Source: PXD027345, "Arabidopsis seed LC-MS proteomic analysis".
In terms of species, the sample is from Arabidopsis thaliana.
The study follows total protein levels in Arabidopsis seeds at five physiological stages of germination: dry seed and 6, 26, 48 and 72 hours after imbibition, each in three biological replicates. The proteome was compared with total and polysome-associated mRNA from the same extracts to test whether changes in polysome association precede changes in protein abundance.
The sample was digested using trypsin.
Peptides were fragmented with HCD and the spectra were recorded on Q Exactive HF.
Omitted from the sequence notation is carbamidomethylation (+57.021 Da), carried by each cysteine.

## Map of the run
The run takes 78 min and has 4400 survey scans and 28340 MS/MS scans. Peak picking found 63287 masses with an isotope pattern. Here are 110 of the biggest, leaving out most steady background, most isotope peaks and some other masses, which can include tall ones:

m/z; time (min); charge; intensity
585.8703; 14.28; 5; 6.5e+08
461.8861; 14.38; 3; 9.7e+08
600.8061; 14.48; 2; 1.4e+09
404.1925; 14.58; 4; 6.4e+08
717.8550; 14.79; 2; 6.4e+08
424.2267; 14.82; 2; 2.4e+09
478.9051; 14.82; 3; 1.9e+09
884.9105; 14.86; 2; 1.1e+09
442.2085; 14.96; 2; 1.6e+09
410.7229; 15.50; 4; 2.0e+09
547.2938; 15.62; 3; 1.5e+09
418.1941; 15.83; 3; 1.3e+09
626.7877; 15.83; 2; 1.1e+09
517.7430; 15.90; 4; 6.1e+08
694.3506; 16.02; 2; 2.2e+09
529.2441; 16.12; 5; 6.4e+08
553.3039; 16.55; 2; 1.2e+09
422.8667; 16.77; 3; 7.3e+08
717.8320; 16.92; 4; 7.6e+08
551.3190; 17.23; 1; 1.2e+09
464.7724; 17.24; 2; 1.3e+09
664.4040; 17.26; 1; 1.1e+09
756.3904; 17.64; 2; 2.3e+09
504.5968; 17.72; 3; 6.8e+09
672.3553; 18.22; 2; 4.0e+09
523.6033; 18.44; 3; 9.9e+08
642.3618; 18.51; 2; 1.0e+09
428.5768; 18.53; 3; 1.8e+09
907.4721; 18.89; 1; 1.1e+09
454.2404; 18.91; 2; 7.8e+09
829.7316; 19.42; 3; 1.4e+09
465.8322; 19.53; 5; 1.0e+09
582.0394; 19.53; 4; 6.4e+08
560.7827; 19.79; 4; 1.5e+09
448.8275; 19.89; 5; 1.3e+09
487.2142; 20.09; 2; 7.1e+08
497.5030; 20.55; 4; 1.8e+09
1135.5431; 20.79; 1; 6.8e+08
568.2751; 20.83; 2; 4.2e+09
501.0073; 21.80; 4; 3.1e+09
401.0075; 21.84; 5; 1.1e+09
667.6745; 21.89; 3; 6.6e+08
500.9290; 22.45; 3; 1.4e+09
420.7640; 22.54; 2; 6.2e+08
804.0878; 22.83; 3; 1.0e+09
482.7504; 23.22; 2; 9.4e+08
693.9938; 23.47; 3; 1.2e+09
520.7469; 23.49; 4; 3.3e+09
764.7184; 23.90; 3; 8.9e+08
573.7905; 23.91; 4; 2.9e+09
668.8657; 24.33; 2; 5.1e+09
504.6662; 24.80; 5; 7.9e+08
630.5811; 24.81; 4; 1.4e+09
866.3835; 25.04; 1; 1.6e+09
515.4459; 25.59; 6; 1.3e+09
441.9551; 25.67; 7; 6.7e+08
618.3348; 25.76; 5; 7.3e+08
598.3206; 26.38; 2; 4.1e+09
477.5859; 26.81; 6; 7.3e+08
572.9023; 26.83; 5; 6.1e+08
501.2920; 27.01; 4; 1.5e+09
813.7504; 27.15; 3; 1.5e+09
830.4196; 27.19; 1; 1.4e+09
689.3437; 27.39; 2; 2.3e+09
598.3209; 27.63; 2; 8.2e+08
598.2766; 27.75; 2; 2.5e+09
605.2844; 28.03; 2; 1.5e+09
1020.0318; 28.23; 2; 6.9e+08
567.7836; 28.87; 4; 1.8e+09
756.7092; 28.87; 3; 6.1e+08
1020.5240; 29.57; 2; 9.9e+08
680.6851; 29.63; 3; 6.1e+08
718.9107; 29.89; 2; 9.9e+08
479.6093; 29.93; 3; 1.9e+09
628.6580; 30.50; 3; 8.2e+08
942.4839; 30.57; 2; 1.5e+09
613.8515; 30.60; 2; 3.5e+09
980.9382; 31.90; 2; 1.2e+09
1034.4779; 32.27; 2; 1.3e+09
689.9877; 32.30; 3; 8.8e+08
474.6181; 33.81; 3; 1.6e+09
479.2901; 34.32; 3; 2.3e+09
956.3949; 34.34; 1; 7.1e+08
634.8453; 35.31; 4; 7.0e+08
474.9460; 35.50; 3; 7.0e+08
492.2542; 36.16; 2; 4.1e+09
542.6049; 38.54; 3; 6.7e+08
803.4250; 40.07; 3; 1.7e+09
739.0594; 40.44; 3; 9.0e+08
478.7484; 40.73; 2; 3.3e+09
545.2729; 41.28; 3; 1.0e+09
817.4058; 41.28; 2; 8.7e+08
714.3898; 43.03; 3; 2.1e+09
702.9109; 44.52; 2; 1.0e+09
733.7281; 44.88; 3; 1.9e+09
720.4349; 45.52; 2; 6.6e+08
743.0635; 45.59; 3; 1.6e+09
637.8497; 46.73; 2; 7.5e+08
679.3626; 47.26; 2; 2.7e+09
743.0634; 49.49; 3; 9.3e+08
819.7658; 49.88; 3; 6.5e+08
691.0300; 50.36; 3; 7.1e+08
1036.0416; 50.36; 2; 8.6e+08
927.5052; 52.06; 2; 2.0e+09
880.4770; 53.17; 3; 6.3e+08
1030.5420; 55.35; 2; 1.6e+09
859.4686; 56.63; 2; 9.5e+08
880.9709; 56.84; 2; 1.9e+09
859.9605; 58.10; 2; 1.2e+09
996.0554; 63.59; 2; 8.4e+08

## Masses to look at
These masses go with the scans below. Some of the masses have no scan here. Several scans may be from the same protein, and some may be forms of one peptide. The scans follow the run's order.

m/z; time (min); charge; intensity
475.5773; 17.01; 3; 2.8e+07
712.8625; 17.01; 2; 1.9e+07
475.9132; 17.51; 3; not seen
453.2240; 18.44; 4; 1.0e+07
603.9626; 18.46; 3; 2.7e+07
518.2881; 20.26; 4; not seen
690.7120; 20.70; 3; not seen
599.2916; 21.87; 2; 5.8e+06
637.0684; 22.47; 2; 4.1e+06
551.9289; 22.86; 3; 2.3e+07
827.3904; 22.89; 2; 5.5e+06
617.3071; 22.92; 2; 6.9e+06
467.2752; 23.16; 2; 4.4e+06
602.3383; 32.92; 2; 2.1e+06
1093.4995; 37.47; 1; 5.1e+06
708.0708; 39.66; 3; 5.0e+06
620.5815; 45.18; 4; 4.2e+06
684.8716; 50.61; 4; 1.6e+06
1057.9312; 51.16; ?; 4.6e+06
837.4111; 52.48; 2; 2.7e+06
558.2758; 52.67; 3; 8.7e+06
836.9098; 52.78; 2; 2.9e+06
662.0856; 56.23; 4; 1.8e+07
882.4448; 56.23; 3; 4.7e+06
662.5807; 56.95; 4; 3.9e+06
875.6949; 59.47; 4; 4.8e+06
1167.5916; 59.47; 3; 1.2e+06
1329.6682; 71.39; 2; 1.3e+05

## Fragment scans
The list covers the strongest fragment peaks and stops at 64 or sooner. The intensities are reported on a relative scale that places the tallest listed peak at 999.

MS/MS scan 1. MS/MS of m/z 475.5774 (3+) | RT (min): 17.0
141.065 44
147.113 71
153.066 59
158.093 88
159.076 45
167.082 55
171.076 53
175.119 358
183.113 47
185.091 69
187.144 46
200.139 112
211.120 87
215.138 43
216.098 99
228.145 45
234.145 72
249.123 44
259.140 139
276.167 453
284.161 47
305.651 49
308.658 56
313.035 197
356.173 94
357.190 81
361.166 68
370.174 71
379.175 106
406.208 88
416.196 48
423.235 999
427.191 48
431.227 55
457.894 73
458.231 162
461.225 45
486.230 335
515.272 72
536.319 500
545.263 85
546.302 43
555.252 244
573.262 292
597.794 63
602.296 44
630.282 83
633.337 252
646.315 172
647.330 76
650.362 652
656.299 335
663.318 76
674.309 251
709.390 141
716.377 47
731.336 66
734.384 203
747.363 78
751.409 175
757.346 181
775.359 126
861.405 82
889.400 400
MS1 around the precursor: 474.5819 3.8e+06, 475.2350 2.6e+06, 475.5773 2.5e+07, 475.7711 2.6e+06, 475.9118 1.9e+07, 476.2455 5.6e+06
Fragment assignments: y1 = 175.12, y2 = 276.17, y3 = 423.24, y4 = 536.32, y5 = 650.36, y6 = 751.41, b2 = 228.15, b3 = 357.19, b4 = 486.23, b5 = 573.26, b6 = 674.31, b7 = 775.36, b8 = 889.40, y1-NH3 = 158.09, y2-NH3 = 259.14, y3-NH3 = 406.21, y5-NH3 = 633.34, y6-NH3 = 734.38, b2-NH3 = 211.12, b5-H2O = 555.25, b6-H2O = 656.30, b7-H2O = 757.35, b7-H2O^2 = 379.18, a6 = 646.32, a7 = 747.36, a8 = 861.41, int(TN) = 216.10, int(FT) = 249.12
Candidate: AREESTTNLFTR - 0.99

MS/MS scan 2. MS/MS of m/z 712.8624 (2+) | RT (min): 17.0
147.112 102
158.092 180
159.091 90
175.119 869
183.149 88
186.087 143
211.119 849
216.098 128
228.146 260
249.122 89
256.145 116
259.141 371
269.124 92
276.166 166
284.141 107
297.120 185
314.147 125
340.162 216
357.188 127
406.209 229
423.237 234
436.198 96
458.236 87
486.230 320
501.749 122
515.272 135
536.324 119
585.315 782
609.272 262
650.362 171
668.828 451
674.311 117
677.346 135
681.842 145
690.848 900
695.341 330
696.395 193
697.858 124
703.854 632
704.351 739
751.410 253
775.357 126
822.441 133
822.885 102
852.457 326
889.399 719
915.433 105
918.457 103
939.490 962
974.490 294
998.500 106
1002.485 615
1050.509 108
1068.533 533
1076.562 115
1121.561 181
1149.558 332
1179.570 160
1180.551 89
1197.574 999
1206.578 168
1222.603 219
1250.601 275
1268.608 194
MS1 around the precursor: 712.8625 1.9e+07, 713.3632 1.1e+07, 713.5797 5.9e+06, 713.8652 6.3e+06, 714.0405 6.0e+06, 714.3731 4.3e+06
Same neutral mass as scan 1, at another charge and at about the same time. The peaks in common include scan 1's b7, b8, y1, y2, y3, y4, y5 and y6.
Fragment assignments: y1 = 175.12, y2 = 276.17, y3 = 423.24, y4 = 536.32, y5 = 650.36, y6 = 751.41, y7 = 852.46, y8 = 939.49, y9 = 1068.53, y10 = 1197.57, y11^2 = 677.35, b2 = 228.15, b3 = 357.19, b4 = 486.23, b6 = 674.31, b7 = 775.36, b8 = 889.40, b9 = 1002.49, b9^2 = 501.75, b10 = 1149.56, b11 = 1250.60, y1-NH3 = 158.09, y2-NH3 = 259.14, y3-NH3 = 406.21, y10-H2O = 1179.57, y10-NH3 = 1180.55, y11-NH3^2 = 668.83, b2-NH3 = 211.12, b3-NH3 = 340.16, b8-H2O^2 = 436.20, a4 = 458.24, a9 = 974.49, a10 = 1121.56, a11 = 1222.60, p-H2O^2 = 703.85, p-NH3^2 = 704.35, int(TN) = 216.10, int(FT) = 249.12
Candidate: AREESTTNLFTR - 0.99

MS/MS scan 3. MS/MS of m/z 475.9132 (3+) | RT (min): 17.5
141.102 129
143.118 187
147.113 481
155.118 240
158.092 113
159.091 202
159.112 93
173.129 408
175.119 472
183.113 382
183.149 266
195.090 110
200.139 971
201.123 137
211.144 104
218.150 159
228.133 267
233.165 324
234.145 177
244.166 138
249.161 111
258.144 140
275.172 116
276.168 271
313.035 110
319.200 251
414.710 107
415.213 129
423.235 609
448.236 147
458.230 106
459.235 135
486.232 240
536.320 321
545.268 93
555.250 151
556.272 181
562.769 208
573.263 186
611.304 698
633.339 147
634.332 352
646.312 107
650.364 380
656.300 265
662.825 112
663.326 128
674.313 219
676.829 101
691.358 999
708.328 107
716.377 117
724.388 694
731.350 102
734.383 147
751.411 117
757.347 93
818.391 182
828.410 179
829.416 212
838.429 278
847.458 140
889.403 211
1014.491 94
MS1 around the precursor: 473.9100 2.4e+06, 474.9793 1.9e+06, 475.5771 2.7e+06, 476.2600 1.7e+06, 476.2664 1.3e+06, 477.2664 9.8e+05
Fragment assignments: y1 = 175.12, y2 = 276.17, y3 = 423.24, y4 = 536.32, y5 = 650.36, y6 = 751.41, b4 = 486.23, b5 = 573.26, b6 = 674.31, b8 = 889.40, y1-NH3 = 158.09, y5-NH3 = 633.34, y6-NH3 = 734.38, b5-H2O = 555.25, b6-H2O = 656.30, b7-H2O = 757.35, a5 = 545.27, a6 = 646.31
Candidate: AREESTTNLFTR selected as M+1 - 0.99

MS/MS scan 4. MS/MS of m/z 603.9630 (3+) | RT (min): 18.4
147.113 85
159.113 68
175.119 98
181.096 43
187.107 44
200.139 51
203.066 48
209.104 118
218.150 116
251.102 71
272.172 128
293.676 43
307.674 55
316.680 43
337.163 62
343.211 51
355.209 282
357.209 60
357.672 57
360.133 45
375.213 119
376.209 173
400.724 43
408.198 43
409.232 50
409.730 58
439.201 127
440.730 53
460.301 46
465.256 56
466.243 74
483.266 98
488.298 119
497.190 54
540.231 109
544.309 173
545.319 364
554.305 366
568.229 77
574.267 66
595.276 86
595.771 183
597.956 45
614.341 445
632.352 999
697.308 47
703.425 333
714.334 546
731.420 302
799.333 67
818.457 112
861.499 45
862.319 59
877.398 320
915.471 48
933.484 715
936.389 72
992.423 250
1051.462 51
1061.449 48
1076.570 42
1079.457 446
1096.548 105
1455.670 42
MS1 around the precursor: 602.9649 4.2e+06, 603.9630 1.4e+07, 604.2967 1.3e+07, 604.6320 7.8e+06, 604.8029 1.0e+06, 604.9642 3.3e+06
Fragment assignments: y1 = 147.11, y2 = 218.15, y3 = 355.21, y4 = 483.27, y5 = 554.31, y6 = 714.33, y6^2 = 357.67, y7 = 877.40, y7^2 = 439.20, y8 = 992.42, y9 = 1079.46, y9^2 = 540.23, b3 = 375.21, b4 = 488.30, b5 = 545.32, b6 = 632.35, b6^2 = 316.68, b7 = 731.42, b8 = 818.46, b8^2 = 409.73, b9 = 933.48, b10 = 1096.55, b13 = 1455.67, y2-H2O = 200.14, y4-H2O = 465.26, y4-NH3 = 466.24, y6-NH3 = 697.31, y9-H2O = 1061.45, b6-H2O = 614.34, b6-H2O^2 = 307.67, b8-H2O^2 = 400.72, b9-H2O = 915.47, a4 = 460.30, a7 = 703.43, p-H2O^3 = 597.96, int(SV-CO) = 159.11, int(SV) = 187.11, int(SD) = 203.07, int(HA) = 209.10, int(AQH) = 337.16, int(CAQ) = 360.13, int(AQHA) = 408.20, int(CAQH) = 497.19
Candidate: RAFLGSVSDYCAQHAK - 0.99

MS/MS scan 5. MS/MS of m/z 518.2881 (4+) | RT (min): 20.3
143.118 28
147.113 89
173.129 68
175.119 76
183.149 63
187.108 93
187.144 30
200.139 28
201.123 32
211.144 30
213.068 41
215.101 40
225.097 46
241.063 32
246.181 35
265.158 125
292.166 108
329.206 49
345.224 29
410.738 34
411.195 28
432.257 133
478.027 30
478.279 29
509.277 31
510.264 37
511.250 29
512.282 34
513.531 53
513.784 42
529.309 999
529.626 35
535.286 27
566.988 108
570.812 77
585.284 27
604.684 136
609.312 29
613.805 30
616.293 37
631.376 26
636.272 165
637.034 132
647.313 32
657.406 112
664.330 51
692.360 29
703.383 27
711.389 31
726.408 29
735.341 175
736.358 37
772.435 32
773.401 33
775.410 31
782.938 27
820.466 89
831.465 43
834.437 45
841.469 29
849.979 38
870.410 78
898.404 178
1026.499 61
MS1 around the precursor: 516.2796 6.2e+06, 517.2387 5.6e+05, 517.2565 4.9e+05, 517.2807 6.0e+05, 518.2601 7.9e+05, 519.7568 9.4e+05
Fragment assignments: y1 = 147.11, y11^2 = 609.31, y15^2 = 849.98, y15^3 = 566.99, y16^3 = 604.68, y17^3 = 637.03, y17^4 = 478.03, b12^3 = 478.28, y15-NH3^2 = 841.47, p-H2O^4 = 513.53, p-NH3^4 = 513.78
Candidate: CPILIVRPPRETSTSNTK selected as M+1 - 0.40

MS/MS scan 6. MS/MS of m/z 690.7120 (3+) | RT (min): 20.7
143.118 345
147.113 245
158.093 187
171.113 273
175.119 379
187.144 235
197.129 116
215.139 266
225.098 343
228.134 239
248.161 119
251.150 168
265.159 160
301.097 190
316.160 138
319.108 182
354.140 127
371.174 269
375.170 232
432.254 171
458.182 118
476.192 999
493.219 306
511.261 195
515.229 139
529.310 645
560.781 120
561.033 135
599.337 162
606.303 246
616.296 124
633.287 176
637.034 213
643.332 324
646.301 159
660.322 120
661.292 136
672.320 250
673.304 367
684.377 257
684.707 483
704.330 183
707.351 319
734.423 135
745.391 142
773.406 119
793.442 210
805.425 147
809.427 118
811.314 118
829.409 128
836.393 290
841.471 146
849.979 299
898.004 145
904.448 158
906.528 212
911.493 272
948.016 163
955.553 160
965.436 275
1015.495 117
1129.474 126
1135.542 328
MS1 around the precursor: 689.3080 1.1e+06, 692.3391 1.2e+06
Fragment assignments: y1 = 147.11, y2 = 248.16, y10^2 = 560.78, y14^2 = 793.44, y15^2 = 849.98, y16^2 = 906.53, y17^3 = 637.03, b3 = 371.17, b16^2 = 911.49, y15-NH3^2 = 841.47, y16-NH3^2 = 898.00, p-H2O^3 = 684.38, p-NH3^3 = 684.71
Candidate: CPILIVRPPRETSTSNTK selected as M+1 - 0.75

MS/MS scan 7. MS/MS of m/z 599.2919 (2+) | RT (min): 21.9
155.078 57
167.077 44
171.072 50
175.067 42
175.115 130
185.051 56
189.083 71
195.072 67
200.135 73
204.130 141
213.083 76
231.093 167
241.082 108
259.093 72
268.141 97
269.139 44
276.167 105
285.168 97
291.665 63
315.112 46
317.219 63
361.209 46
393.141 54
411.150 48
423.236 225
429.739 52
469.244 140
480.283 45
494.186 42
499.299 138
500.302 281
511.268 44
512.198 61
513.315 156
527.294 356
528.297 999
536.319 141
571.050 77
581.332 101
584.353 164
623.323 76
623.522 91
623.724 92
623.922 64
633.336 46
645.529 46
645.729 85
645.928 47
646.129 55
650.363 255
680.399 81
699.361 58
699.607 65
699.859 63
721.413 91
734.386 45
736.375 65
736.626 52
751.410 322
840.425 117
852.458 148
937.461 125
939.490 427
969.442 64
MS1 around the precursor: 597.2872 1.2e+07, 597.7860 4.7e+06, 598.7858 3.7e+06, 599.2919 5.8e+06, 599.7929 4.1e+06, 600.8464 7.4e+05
Against scan 2, this peptide measures about 227.14 Da lighter. The peaks in common include scan 2's y2, y3, y4, y5, y6, y7 and y8. Shifted by that mass: scan 2's b4 to 259.09 (b2 here).
Fragment assignments: y2 = 276.17, y3 = 423.24, y4 = 536.32, y5 = 650.36, y6 = 751.41, y7 = 852.46, y8 = 939.49, b2 = 259.09, y5-NH3 = 633.34, y6-NH3 = 734.39, b2-H2O = 241.08
Candidate: EESTTNLFTR - 0.99

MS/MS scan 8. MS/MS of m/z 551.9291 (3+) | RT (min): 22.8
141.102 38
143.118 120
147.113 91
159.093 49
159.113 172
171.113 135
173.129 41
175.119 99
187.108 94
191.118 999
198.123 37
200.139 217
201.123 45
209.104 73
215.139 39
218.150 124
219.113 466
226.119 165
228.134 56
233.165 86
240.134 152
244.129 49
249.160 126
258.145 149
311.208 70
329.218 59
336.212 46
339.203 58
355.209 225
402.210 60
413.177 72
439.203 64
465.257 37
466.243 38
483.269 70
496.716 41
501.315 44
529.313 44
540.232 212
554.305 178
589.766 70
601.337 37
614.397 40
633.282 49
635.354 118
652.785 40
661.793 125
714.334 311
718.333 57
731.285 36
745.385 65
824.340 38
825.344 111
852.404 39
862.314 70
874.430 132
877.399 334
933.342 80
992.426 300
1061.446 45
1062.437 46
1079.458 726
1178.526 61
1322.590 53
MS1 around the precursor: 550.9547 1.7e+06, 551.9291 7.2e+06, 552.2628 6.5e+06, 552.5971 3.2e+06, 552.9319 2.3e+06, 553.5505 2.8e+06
Compared with scan 4, the neutral mass is about 156.10 Da lighter. Recurring here: scan 4's y4, y5, y6, y7, y7^2, y8, y9 and y9^2. Moved by the same mass: scan 4's b3 to 219.11 (b2 here).
Fragment assignments: y1 = 147.11, y2 = 218.15, y3 = 355.21, y4 = 483.27, y5 = 554.31, y6 = 714.33, y7 = 877.40, y7^2 = 439.20, y8 = 992.43, y8^2 = 496.72, y9 = 1079.46, y9^2 = 540.23, y10 = 1178.53, y10^2 = 589.77, y11^2 = 633.28, y12 = 1322.59, y12^2 = 661.79, y13^2 = 718.33, b2 = 219.11, y2-H2O = 200.14, y2-NH3 = 201.12, y4-H2O = 465.26, y4-NH3 = 466.24, y9-H2O = 1061.45, y9-NH3 = 1062.44, y12-H2O^2 = 652.79, a2 = 191.12, int(LG-CO) = 143.12, int(SV-CO) = 159.11, int(LG) = 171.11, int(SV) = 187.11, int(HA) = 209.10, int(GSV-H2O) = 226.12, int(LGS-H2O) = 240.13, int(GSV) = 244.13, int(LGS) = 258.15
Candidate: AFLGSVSDYCAQHAK - 0.99

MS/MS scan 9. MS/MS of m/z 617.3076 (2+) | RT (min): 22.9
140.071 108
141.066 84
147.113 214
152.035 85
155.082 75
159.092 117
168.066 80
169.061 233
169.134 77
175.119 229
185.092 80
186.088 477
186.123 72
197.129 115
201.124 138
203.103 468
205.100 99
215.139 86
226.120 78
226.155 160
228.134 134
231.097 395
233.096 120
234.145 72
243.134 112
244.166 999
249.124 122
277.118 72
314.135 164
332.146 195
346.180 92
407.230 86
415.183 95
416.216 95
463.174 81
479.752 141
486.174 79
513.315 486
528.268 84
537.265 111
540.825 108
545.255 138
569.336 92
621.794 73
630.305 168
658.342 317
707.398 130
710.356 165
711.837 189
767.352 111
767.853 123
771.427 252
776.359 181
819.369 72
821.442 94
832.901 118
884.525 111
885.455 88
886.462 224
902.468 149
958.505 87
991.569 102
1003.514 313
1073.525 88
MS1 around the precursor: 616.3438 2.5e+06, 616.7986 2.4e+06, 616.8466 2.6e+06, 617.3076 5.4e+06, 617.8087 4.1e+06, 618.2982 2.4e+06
Fragment assignments: y1 = 147.11, y2 = 244.17, y4 = 416.22, y5 = 545.26, y6 = 658.34, y7 = 771.43, y8 = 902.47, y9 = 1003.51, b2 = 231.10, b3 = 332.15, y2-H2O = 226.16, b3-H2O = 314.14, a2 = 203.10, int(TMI) = 346.18, int(LEGD) = 415.18
Candidate: TETMILEGDPK - 0.99

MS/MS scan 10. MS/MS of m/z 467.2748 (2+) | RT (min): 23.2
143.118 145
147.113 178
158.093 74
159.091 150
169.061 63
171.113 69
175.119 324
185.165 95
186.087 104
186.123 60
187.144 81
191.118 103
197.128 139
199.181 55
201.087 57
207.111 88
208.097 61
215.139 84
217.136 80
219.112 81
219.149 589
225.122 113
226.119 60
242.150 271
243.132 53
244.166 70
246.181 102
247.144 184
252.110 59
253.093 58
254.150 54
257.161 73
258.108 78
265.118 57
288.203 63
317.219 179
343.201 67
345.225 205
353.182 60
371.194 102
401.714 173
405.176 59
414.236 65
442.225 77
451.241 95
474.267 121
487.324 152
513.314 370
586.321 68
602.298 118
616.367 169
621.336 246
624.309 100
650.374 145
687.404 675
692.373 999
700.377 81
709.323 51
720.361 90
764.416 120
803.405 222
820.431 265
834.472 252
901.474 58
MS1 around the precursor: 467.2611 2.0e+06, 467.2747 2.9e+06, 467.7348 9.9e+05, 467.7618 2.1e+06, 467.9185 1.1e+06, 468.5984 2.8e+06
Fragment assignments: y1 = 147.11, y2 = 246.18, y3 = 317.22, y5 = 487.32, y5^2 = 244.17, y6 = 616.37, y7 = 687.40, y8 = 834.47, b2 = 247.14, a2 = 219.15, int(AEG) = 258.11, int(AEGI) = 371.19, int(FAEG) = 405.18
Candidate: VFAEGIAVK - 0.99
Probable co-eluting peptide: IQAFEGIR [z=2] - y1 = 175.12, b2 = 242.15, y2 = 288.20, y3 = 345.23, y4 = 474.27, y5 = 621.34, y6 = 692.37, y7 = 820.43

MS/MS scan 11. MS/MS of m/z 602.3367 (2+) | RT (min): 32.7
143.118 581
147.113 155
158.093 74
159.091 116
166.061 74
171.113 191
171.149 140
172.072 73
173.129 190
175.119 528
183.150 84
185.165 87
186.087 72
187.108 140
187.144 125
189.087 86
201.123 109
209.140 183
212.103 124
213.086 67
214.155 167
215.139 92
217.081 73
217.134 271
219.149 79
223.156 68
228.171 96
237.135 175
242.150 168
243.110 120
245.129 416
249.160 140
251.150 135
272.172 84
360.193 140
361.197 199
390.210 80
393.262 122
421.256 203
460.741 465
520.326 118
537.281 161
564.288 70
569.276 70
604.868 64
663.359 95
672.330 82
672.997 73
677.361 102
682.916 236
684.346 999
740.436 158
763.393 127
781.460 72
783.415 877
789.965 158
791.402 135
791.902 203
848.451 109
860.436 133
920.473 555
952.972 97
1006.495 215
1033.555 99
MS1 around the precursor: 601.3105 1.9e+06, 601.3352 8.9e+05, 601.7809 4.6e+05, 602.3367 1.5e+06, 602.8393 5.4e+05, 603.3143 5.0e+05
Fragment assignments: y1 = 175.12, y3 = 390.21, y4 = 537.28, y5 = 684.35, y6 = 783.42, y7 = 920.47, y7^2 = 460.74, y8 = 1033.56, b2 = 171.11, b4 = 421.26, b5 = 520.33, y1-NH3 = 158.09, a2 = 143.12, a4 = 393.26, int(HV-CO) = 209.14, int(IH-CO) = 223.16, int(HV) = 237.14, int(IH) = 251.15
Candidate: GLIHVFFSQR - 0.99

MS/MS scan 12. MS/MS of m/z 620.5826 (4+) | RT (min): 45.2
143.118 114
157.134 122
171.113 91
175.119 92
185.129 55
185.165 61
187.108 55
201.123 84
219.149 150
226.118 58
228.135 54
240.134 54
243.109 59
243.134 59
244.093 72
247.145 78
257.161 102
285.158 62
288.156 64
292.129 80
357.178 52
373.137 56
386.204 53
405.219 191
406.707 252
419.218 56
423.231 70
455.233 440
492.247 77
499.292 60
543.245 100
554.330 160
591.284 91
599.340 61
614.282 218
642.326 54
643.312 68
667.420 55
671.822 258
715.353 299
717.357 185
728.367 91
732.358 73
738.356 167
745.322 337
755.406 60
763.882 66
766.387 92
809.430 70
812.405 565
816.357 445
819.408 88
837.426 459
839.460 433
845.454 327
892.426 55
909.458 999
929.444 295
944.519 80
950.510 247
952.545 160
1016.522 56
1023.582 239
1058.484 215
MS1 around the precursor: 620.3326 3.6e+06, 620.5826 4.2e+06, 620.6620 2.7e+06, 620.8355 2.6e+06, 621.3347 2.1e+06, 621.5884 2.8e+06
Fragment assignments: y1 = 175.12, y4 = 543.25, y5 = 614.28, y6 = 745.32, y7 = 816.36, y8 = 929.44, y9 = 1058.48, y12^2 = 643.31, y13^2 = 671.82, y14^2 = 728.37, y15^2 = 763.88, y19^3 = 642.33, b6 = 554.33, b7 = 667.42, b9 = 839.46, b10 = 952.55, b11 = 1023.58, int(LGG) = 228.14, int(LGGG) = 285.16, int(AIDG) = 357.18
Candidate: KPSVAAIDGLALGGGLELAMACHAR selected as M+1 - 0.99

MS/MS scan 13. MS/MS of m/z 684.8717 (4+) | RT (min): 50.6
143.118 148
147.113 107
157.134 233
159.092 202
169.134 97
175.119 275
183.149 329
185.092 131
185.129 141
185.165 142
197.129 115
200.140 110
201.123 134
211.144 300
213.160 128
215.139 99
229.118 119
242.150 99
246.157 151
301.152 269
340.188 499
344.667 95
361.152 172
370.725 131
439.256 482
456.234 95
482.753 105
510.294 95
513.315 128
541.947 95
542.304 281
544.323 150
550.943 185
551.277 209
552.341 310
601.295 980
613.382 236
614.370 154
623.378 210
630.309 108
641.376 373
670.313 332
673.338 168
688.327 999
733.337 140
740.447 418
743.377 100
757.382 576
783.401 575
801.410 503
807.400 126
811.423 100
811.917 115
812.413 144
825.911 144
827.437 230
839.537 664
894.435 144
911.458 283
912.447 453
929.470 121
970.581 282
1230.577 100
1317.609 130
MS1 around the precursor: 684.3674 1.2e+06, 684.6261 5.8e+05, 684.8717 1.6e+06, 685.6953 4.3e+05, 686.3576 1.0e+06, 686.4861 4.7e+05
Fragment assignments: y1 = 175.12, y7 = 839.54, y8 = 970.58, b8 = 827.44, b9^2 = 482.75, b12^2 = 673.34, b14^2 = 757.38, b15^2 = 825.91, b15^3 = 550.94, b15^3 M+1 = 551.28
Candidate: SQDRIVGAHFFSPAHIMPLLEIVR selected as M+3 - 0.90

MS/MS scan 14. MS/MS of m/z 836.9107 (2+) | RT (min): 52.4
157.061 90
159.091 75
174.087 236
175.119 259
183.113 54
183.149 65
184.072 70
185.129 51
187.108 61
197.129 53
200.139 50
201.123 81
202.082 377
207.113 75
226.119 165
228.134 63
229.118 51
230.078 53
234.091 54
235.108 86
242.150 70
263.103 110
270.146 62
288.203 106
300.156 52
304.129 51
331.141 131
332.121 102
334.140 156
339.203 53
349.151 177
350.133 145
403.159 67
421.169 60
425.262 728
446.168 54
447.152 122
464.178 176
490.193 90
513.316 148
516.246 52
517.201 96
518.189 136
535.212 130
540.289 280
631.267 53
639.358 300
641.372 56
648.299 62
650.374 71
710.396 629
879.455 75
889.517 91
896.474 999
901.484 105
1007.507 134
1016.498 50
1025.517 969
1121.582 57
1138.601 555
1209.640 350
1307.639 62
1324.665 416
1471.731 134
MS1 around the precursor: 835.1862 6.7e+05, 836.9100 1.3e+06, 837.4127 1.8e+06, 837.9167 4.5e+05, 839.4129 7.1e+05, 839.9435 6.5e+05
Fragment assignments: y1 = 175.12, y2 = 288.20, y3 = 425.26, y4 = 540.29, y5 = 639.36, y6 = 710.40, y7 = 896.47, y8 = 1025.52, y9 = 1138.60, y10 = 1209.64, y11 = 1324.67, y12 = 1471.73, b2 = 202.08, b3 = 349.15, b4 = 464.18, b5 = 535.21, b6 = 648.30, y7-NH3 = 879.46, y8-H2O = 1007.51, y9-NH3 = 1121.58, y11-NH3 = 1307.64, b2-H2O = 184.07, b3-H2O = 331.14, b3-NH3 = 332.12, b4-H2O = 446.17, b4-NH3 = 447.15, b5-H2O = 517.20, b5-NH3 = 518.19, b6-NH3 = 631.27, a2 = 174.09, int(AL) = 185.13, int(SF-CO) = 207.11, int(SF) = 235.11, int(FD) = 263.10, int(DAL) = 300.16, int(FDA) = 334.14, int(SFD) = 350.13, int(SFDA) = 421.17, immonium W = 159.09
Candidate: NSFDALEWAVDHLR - 0.99

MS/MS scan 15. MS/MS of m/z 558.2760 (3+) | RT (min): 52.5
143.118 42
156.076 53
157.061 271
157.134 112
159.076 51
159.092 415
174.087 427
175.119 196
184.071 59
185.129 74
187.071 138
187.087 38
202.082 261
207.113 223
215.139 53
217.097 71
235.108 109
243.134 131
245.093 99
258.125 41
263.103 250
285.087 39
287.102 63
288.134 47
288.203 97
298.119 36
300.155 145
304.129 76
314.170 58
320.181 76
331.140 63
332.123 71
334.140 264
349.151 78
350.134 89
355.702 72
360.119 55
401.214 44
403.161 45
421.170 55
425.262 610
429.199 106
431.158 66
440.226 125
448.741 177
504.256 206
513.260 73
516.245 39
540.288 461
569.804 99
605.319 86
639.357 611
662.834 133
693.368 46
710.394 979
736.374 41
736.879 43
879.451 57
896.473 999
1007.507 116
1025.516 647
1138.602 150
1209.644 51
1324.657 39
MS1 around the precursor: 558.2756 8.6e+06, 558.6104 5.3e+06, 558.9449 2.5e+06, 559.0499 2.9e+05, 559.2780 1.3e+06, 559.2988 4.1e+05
The same neutral mass as scan 14, at another charge and at about the same time. Recurring here: that scan's y4, y5, y6, y7, y8, y9, y10 and y11.
Fragment assignments: y1 = 175.12, y2 = 288.20, y3 = 425.26, y4 = 540.29, y5 = 639.36, y5^2 = 320.18, y6 = 710.39, y6^2 = 355.70, y7 = 896.47, y7^2 = 448.74, y8 = 1025.52, y8^2 = 513.26, y9 = 1138.60, y9^2 = 569.80, y10 = 1209.64, y10^2 = 605.32, y11 = 1324.66, y11^2 = 662.83, y12^2 = 736.37, b2 = 202.08, b3 = 349.15, y6-NH3 = 693.37, y7-NH3 = 879.45, y7-NH3^2 = 440.23, y8-H2O = 1007.51, y8-H2O^2 = 504.26, b2-H2O = 184.07, b3-H2O = 331.14, b3-NH3 = 332.12, a2 = 174.09, int(AL-CO) = 157.13, int(DA-CO) = 159.08, int(AL) = 185.13, int(DA) = 187.07, int(SF-CO) = 207.11, int(LE-CO) = 215.14, int(SF-H2O) = 217.10, int(SF) = 235.11, int(LE) = 243.13, int(WA) = 258.13, int(FD) = 263.10, int(DAL) = 300.16, int(ALE) = 314.17, int(FDA) = 334.14, int(SFD) = 350.13, int(SFDA) = 421.17, int(DALE) = 429.20, immonium W = 159.09, y12^2 M+1 = 736.88
Candidate: NSFDALEWAVDHLR - 0.99

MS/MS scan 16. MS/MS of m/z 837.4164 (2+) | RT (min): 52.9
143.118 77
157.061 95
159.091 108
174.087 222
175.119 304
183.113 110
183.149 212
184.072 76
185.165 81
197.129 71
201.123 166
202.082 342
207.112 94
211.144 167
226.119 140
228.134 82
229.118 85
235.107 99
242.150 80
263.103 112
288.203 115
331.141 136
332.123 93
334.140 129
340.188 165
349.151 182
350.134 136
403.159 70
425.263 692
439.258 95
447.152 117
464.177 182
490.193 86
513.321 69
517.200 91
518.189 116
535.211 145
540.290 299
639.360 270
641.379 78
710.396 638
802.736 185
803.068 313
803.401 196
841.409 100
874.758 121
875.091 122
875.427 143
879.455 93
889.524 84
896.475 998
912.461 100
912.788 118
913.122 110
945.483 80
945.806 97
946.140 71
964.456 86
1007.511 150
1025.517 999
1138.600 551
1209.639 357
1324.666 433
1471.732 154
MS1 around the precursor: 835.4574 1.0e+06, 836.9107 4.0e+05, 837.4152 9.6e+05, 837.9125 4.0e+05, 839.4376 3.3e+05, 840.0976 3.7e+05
Fragment assignments: y1 = 175.12, y2 = 288.20, y3 = 425.26, y4 = 540.29, y5 = 639.36, y6 = 710.40, y7 = 896.48, y8 = 1025.52, y9 = 1138.60, y10 = 1209.64, y11 = 1324.67, y12 = 1471.73, b2 = 202.08, b3 = 349.15, b4 = 464.18, b5 = 535.21, y7-NH3 = 879.46, y8-H2O = 1007.51, b2-H2O = 184.07, b3-H2O = 331.14, b3-NH3 = 332.12, b4-NH3 = 447.15, b5-H2O = 517.20, b5-NH3 = 518.19, a2 = 174.09, int(SF-CO) = 207.11, int(SF) = 235.11, int(FD) = 263.10, int(FDA) = 334.14, int(SFD) = 350.13, immonium W = 159.09
Candidate: NSFDALEWAVDHLR selected as M+1 - 0.99

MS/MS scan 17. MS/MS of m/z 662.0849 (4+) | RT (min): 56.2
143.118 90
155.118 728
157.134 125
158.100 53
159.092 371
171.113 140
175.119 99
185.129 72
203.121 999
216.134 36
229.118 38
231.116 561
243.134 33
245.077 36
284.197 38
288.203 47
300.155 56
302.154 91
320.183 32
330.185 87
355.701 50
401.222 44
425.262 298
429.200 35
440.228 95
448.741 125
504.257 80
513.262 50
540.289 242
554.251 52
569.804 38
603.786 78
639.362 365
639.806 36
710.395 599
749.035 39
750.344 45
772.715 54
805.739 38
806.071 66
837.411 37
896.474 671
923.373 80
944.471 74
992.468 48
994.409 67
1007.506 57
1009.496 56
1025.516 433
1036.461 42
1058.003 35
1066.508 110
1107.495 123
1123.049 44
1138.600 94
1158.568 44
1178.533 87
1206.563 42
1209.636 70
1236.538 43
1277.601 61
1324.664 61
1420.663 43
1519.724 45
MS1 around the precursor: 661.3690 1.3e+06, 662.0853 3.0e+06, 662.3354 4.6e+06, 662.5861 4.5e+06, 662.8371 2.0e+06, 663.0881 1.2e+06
Relative to scan 14, the neutral mass is about 972.50 Da heavier. Shared peaks include that scan's y4, y5, y6, y7, y8, y9, y10 and y11.
Fragment assignments: y1 = 175.12, y2 = 288.20, y3 = 425.26, y4 = 540.29, y5 = 639.36, y5^2 = 320.18, y6 = 710.40, y6^2 = 355.70, y7 = 896.47, y7^2 = 448.74, y8 = 1025.52, y8^2 = 513.26, y9 = 1138.60, y9^2 = 569.80, y10 = 1209.64, y11 = 1324.66, y16^2 = 944.47, y18^2 = 1066.51, y19^2 = 1123.05, y19^3 = 749.04, y20^2 = 1158.57, y20^3 = 772.72, y21^3 = 805.74, b2 = 231.12, b3 = 330.19, b4 = 401.22, y7-NH3^2 = 440.23, y8-H2O = 1007.51, y8-H2O^2 = 504.26, y18-NH3^2 = 1058.00, a2 = 203.12, int(VA-CO) = 143.12, int(AI-CO) = 157.13, int(VA) = 171.11, int(AI) = 185.13, int(SK) = 216.13, int(ID) = 229.12, int(LE) = 243.13, int(DE) = 245.08, int(VAI) = 284.20, int(AID) = 300.16, int(MVA) = 302.15, int(AIDE) = 429.20, immonium W = 159.09, y21^3 M+1 = 806.07
Candidate: VMVAIDESKNSFDALEWAVDHLR - 0.99

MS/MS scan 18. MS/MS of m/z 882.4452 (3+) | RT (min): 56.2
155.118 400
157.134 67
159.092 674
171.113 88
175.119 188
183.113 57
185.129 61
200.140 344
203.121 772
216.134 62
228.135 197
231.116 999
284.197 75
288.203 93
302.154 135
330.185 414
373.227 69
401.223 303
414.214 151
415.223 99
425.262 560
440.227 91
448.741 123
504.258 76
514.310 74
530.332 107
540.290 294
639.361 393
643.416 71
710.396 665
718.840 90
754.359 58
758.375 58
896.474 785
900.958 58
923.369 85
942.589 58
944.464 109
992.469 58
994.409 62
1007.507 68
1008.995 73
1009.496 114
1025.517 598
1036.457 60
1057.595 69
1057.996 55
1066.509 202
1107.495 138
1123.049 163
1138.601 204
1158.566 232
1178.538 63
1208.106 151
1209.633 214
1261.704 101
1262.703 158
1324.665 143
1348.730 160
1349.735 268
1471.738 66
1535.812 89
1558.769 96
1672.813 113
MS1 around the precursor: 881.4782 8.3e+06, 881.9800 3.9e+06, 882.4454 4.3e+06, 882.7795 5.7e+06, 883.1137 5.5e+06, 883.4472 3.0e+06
The same neutral mass as scan 17, in a different charge state and at about the same time. Recurring here: scan 17's y8, y9, y10, y11, y16^2, y18^2, y19^2 and y20^2.
Fragment assignments: y1 = 175.12, y2 = 288.20, y3 = 425.26, y4 = 540.29, y5 = 639.36, y6 = 710.40, y7 = 896.47, y7^2 = 448.74, y8 = 1025.52, y9 = 1138.60, y10 = 1209.63, y11 = 1324.67, y12 = 1471.74, y13 = 1558.77, y14 = 1672.81, y15^2 = 900.96, y16^2 = 944.46, y17^2 = 1009.00, y18^2 = 1066.51, y19^2 = 1123.05, y20^2 = 1158.57, y21^2 = 1208.11, b2 = 231.12, b3 = 330.19, b4 = 401.22, b5 = 514.31, b7 = 758.38, b13^2 = 718.84, b14^2 = 754.36, y7-NH3^2 = 440.23, y8-H2O = 1007.51, y8-H2O^2 = 504.26, y18-NH3^2 = 1058.00, a2 = 203.12, a4 = 373.23, int(AI-CO) = 157.13, int(VA) = 171.11, int(AI) = 185.13, int(SK) = 216.13, int(VAI) = 284.20, int(MVA) = 302.15, immonium W = 159.09, y17^2 M+1 = 1009.50
Candidate: VMVAIDESKNSFDALEWAVDHLR - 0.99

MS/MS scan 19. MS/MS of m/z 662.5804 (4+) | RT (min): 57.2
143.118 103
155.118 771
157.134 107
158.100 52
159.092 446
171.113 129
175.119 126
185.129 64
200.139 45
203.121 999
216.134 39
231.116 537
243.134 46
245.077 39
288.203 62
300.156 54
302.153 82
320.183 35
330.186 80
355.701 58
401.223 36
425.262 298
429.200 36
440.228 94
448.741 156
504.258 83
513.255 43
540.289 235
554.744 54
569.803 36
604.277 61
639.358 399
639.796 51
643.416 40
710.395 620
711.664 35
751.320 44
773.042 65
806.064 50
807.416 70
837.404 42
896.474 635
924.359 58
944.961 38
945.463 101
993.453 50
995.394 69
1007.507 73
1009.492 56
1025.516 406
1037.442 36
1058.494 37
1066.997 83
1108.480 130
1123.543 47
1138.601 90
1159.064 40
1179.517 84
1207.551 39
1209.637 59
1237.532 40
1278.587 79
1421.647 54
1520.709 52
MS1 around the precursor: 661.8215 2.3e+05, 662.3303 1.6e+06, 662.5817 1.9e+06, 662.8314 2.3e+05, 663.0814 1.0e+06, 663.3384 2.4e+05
Fragment assignments: y1 = 175.12, y2 = 288.20, y3 = 425.26, y4 = 540.29, y5 = 639.36, y5^2 = 320.18, y6 = 710.40, y6^2 = 355.70, y7 = 896.47, y7^2 = 448.74, y8 = 1025.52, y9 = 1138.60, y9^2 = 569.80, y10 = 1209.64, y14^2 = 837.40, y16^2 = 944.96, y17^2 = 1009.49, y18^2 = 1067.00, y18^3 = 711.66, y19^2 = 1123.54, y20^2 = 1159.06, y20^3 = 773.04, y21^3 = 806.06, b2 = 231.12, b3 = 330.19, b4 = 401.22, y7-NH3^2 = 440.23, y8-H2O = 1007.51, y8-H2O^2 = 504.26, y18-NH3^2 = 1058.49, a2 = 203.12, int(VA-CO) = 143.12, int(AI-CO) = 157.13, int(VA) = 171.11, int(AI) = 185.13, int(SK) = 216.13, int(LE) = 243.13, int(DE) = 245.08, int(AID) = 300.16, int(MVA) = 302.15, int(AIDE) = 429.20, immonium W = 159.09, y16^2 M+1 = 945.46
Candidate: VMVAIDESKN(deam)SFDALEWAVDHLR selected as M+1 - 0.90

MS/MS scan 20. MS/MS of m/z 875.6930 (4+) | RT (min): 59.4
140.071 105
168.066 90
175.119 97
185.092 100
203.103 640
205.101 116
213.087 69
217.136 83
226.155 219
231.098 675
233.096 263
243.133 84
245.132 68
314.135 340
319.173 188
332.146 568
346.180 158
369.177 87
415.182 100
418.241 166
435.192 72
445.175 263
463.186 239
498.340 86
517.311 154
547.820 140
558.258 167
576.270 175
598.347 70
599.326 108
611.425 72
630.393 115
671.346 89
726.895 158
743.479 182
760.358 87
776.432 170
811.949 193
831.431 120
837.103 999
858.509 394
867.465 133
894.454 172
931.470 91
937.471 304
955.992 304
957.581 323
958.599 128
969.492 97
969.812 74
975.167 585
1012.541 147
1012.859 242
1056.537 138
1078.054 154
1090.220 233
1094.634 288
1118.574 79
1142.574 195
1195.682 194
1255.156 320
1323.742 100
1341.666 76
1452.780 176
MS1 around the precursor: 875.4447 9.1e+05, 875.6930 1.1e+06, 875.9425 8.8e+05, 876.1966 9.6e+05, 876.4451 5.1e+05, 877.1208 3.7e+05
Fragment assignments: y1 = 175.12, y3 = 319.17, y4 = 418.24, y5 = 517.31, y6 = 630.39, y7 = 743.48, y8 = 858.51, y9 = 957.58, y10 = 1094.63, y10^2 = 547.82, y11 = 1195.68, y11^2 = 598.35, y12 = 1323.74, y13 = 1452.78, y13^2 = 726.90, y14^2 = 776.43, y15^2 = 811.95, y17^2 = 955.99, y18^2 = 1012.54, y19^2 = 1078.05, y20^2 = 1142.57, y22^2 = 1255.16, y22^3 = 837.10, y24^3 = 894.45, y25^3 = 937.47, y26^3 = 975.17, y27^3 = 1012.86, y28^3 = 1056.54, y29^3 = 1090.22, b2 = 231.10, b3 = 332.15, b4 = 463.19, b5 = 576.27, y16-NH3^2 = 867.47, b2-H2O = 213.09, b3-H2O = 314.14, b4-H2O = 445.18, b5-H2O = 558.26, b6-H2O = 671.35, a2 = 203.10, a4 = 435.19, int(TM-CO) = 205.10, int(MI-CO) = 217.14, int(PK) = 226.16, int(TM) = 233.10, int(LE) = 243.13, int(MI) = 245.13, int(TMI) = 346.18, int(LEGD) = 415.18, int(PKEMI) = 599.33
Candidate: TETMILEGDPKEMICQAVEQTHVDLLVVGSR selected as M+1 - 0.99

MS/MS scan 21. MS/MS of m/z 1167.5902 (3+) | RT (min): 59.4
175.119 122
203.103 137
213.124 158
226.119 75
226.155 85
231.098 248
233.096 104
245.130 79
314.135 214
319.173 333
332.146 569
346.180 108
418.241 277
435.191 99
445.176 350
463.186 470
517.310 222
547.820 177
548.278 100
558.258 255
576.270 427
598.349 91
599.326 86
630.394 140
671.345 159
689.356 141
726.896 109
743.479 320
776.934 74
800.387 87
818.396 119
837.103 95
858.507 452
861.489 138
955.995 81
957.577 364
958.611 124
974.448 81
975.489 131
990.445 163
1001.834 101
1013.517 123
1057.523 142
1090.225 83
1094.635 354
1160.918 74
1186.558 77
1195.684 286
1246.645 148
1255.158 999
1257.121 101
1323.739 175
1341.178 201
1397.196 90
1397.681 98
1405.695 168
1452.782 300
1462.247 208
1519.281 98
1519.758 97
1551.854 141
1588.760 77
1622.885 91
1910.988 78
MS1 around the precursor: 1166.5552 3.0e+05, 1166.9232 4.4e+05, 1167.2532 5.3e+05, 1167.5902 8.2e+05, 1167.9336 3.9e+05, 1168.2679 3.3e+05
Fragment assignments: y1 = 175.12, y3 = 319.17, y4 = 418.24, y5 = 517.31, y6 = 630.39, y7 = 743.48, y8 = 858.51, y9 = 957.58, y10 = 1094.64, y10^2 = 547.82, y11 = 1195.68, y11^2 = 598.35, y12 = 1323.74, y13 = 1452.78, y13^2 = 726.90, y14 = 1551.85, y15 = 1622.89, y17 = 1910.99, y17^2 = 956.00, y22^2 = 1255.16, y24^2 = 1341.18, y25^2 = 1405.70, y26^2 = 1462.25, y29^3 = 1090.23, b2 = 231.10, b3 = 332.15, b4 = 463.19, b5 = 576.27, b6 = 689.36, b7 = 818.40, b9 = 990.45, b14 = 1588.76, b17^2 = 974.45, y22-NH3^2 = 1246.65, y25-NH3^2 = 1397.20, b3-H2O = 314.14, b4-H2O = 445.18, b5-H2O = 558.26, b6-H2O = 671.35, b7-H2O = 800.39, a2 = 203.10, a4 = 435.19, a5 = 548.28, p-H2O^3 = 1160.92, int(PK) = 226.16, int(TM) = 233.10, int(MI) = 245.13, int(TMI) = 346.18, int(PKEMI) = 599.33
Candidate: TETMILEGDPKEMICQAVEQTHVDLLVVGSR selected as M+2 - 0.99

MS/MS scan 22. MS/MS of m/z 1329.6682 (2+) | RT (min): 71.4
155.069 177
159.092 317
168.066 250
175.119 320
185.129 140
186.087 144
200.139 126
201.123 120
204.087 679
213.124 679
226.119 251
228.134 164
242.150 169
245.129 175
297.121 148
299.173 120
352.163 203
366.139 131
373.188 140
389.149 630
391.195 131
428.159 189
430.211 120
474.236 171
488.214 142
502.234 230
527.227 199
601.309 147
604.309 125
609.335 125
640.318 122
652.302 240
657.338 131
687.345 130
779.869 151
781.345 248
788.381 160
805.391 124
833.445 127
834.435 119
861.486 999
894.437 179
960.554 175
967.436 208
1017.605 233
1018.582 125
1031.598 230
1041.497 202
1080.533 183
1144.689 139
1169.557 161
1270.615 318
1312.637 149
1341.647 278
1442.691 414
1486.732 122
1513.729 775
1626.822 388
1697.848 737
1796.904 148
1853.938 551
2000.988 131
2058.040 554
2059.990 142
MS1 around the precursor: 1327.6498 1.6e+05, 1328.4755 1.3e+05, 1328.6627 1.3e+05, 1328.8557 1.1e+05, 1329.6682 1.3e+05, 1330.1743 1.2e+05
Fragment assignments: y1 = 175.12, y3 = 391.20, y5 = 652.30, y6 = 781.35, y7 = 894.44, y8 = 1041.50, y9 = 1169.56, y10 = 1270.62, y11 = 1341.65, y12 = 1442.69, y13 = 1513.73, y14 = 1626.82, y15 = 1697.85, y16 = 1796.90, y17 = 1853.94, y18 = 2000.99, y19 = 2058.04, b3 = 389.15, b4 = 502.23, b5 = 601.31, b7 = 805.39, y3-H2O = 373.19, b6-H2O = 640.32, a4 = 474.24, int(AI) = 185.13, int(GVA) = 228.13, int(CDLV) = 488.21
Candidate: LCDLVGFGVAIATATQFIENFSER - 0.99

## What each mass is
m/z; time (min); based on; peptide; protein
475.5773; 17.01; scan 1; AREESTTNLFTR; hypothetical protein (A0A384KMS3)
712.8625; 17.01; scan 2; AREESTTNLFTR; hypothetical protein (A0A384KMS3)
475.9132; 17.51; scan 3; AREESTTNLFTR selected as M+1; hypothetical protein (A0A384KMS3)
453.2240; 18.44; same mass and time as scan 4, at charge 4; RAFLGSVSDYCAQHAK; hypothetical protein (A0A384KMS3)
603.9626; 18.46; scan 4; RAFLGSVSDYCAQHAK; hypothetical protein (A0A384KMS3)
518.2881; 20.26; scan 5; CPILIVRPPRETSTSNTK selected as M+1 (only a guess); hypothetical protein (A0A384KMS3), if the peptide is right
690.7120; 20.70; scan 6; CPILIVRPPRETSTSNTK selected as M+1 (uncertain); hypothetical protein (A0A384KMS3), if the peptide is right
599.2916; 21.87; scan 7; EESTTNLFTR; hypothetical protein (A0A384KMS3)
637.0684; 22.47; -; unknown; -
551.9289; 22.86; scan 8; AFLGSVSDYCAQHAK; hypothetical protein (A0A384KMS3)
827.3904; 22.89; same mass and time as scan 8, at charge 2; AFLGSVSDYCAQHAK; hypothetical protein (A0A384KMS3)
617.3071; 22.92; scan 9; TETMILEGDPK; hypothetical protein (A0A384KMS3)
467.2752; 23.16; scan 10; VFAEGIAVK; MFP2
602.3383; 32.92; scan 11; GLIHVFFSQR; MFP2
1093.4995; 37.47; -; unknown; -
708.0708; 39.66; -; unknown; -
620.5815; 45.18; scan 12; KPSVAAIDGLALGGGLELAMACHAR selected as M+1; MFP2
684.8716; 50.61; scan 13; SQDRIVGAHFFSPAHIMPLLEIVR selected as M+3; MFP2
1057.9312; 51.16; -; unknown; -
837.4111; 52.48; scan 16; NSFDALEWAVDHLR selected as M+1; hypothetical protein (A0A384KMS3)
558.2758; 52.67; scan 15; NSFDALEWAVDHLR; hypothetical protein (A0A384KMS3)
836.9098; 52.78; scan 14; NSFDALEWAVDHLR; hypothetical protein (A0A384KMS3)
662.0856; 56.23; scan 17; VMVAIDESKNSFDALEWAVDHLR; hypothetical protein (A0A384KMS3)
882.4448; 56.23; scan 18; VMVAIDESKNSFDALEWAVDHLR; hypothetical protein (A0A384KMS3)
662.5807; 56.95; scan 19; VMVAIDESKN(deam)SFDALEWAVDHLR selected as M+1; hypothetical protein (A0A384KMS3)
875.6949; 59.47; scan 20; TETMILEGDPKEMICQAVEQTHVDLLVVGSR selected as M+1; hypothetical protein (A0A384KMS3)
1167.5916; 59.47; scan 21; TETMILEGDPKEMICQAVEQTHVDLLVVGSR selected as M+2; hypothetical protein (A0A384KMS3)
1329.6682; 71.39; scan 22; LCDLVGFGVAIATATQFIENFSER; MFP2

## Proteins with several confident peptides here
- Scans 1, 2, 3, 4, 7, 8, 9, 14, 15, 16, 17, 18, 19, 20 and 21: 8 peptides of hypothetical protein (At3g58450, A0A384KMS3). These scans cover residues 32-54, 106-117, 129-159 and 166-181 of its 204 residues. Scans 5 and 6 may belong here too.
- Scans 10, 11, 12, 13 and 22: 5 peptides of Peroxisomal fatty acid beta-oxidation multifunctional protein MFP2 (MFP2, Q9ZPI5). These scans cover residues 103-127, 285-294, 441-464, 538-561 and 642-650 of its 725 residues.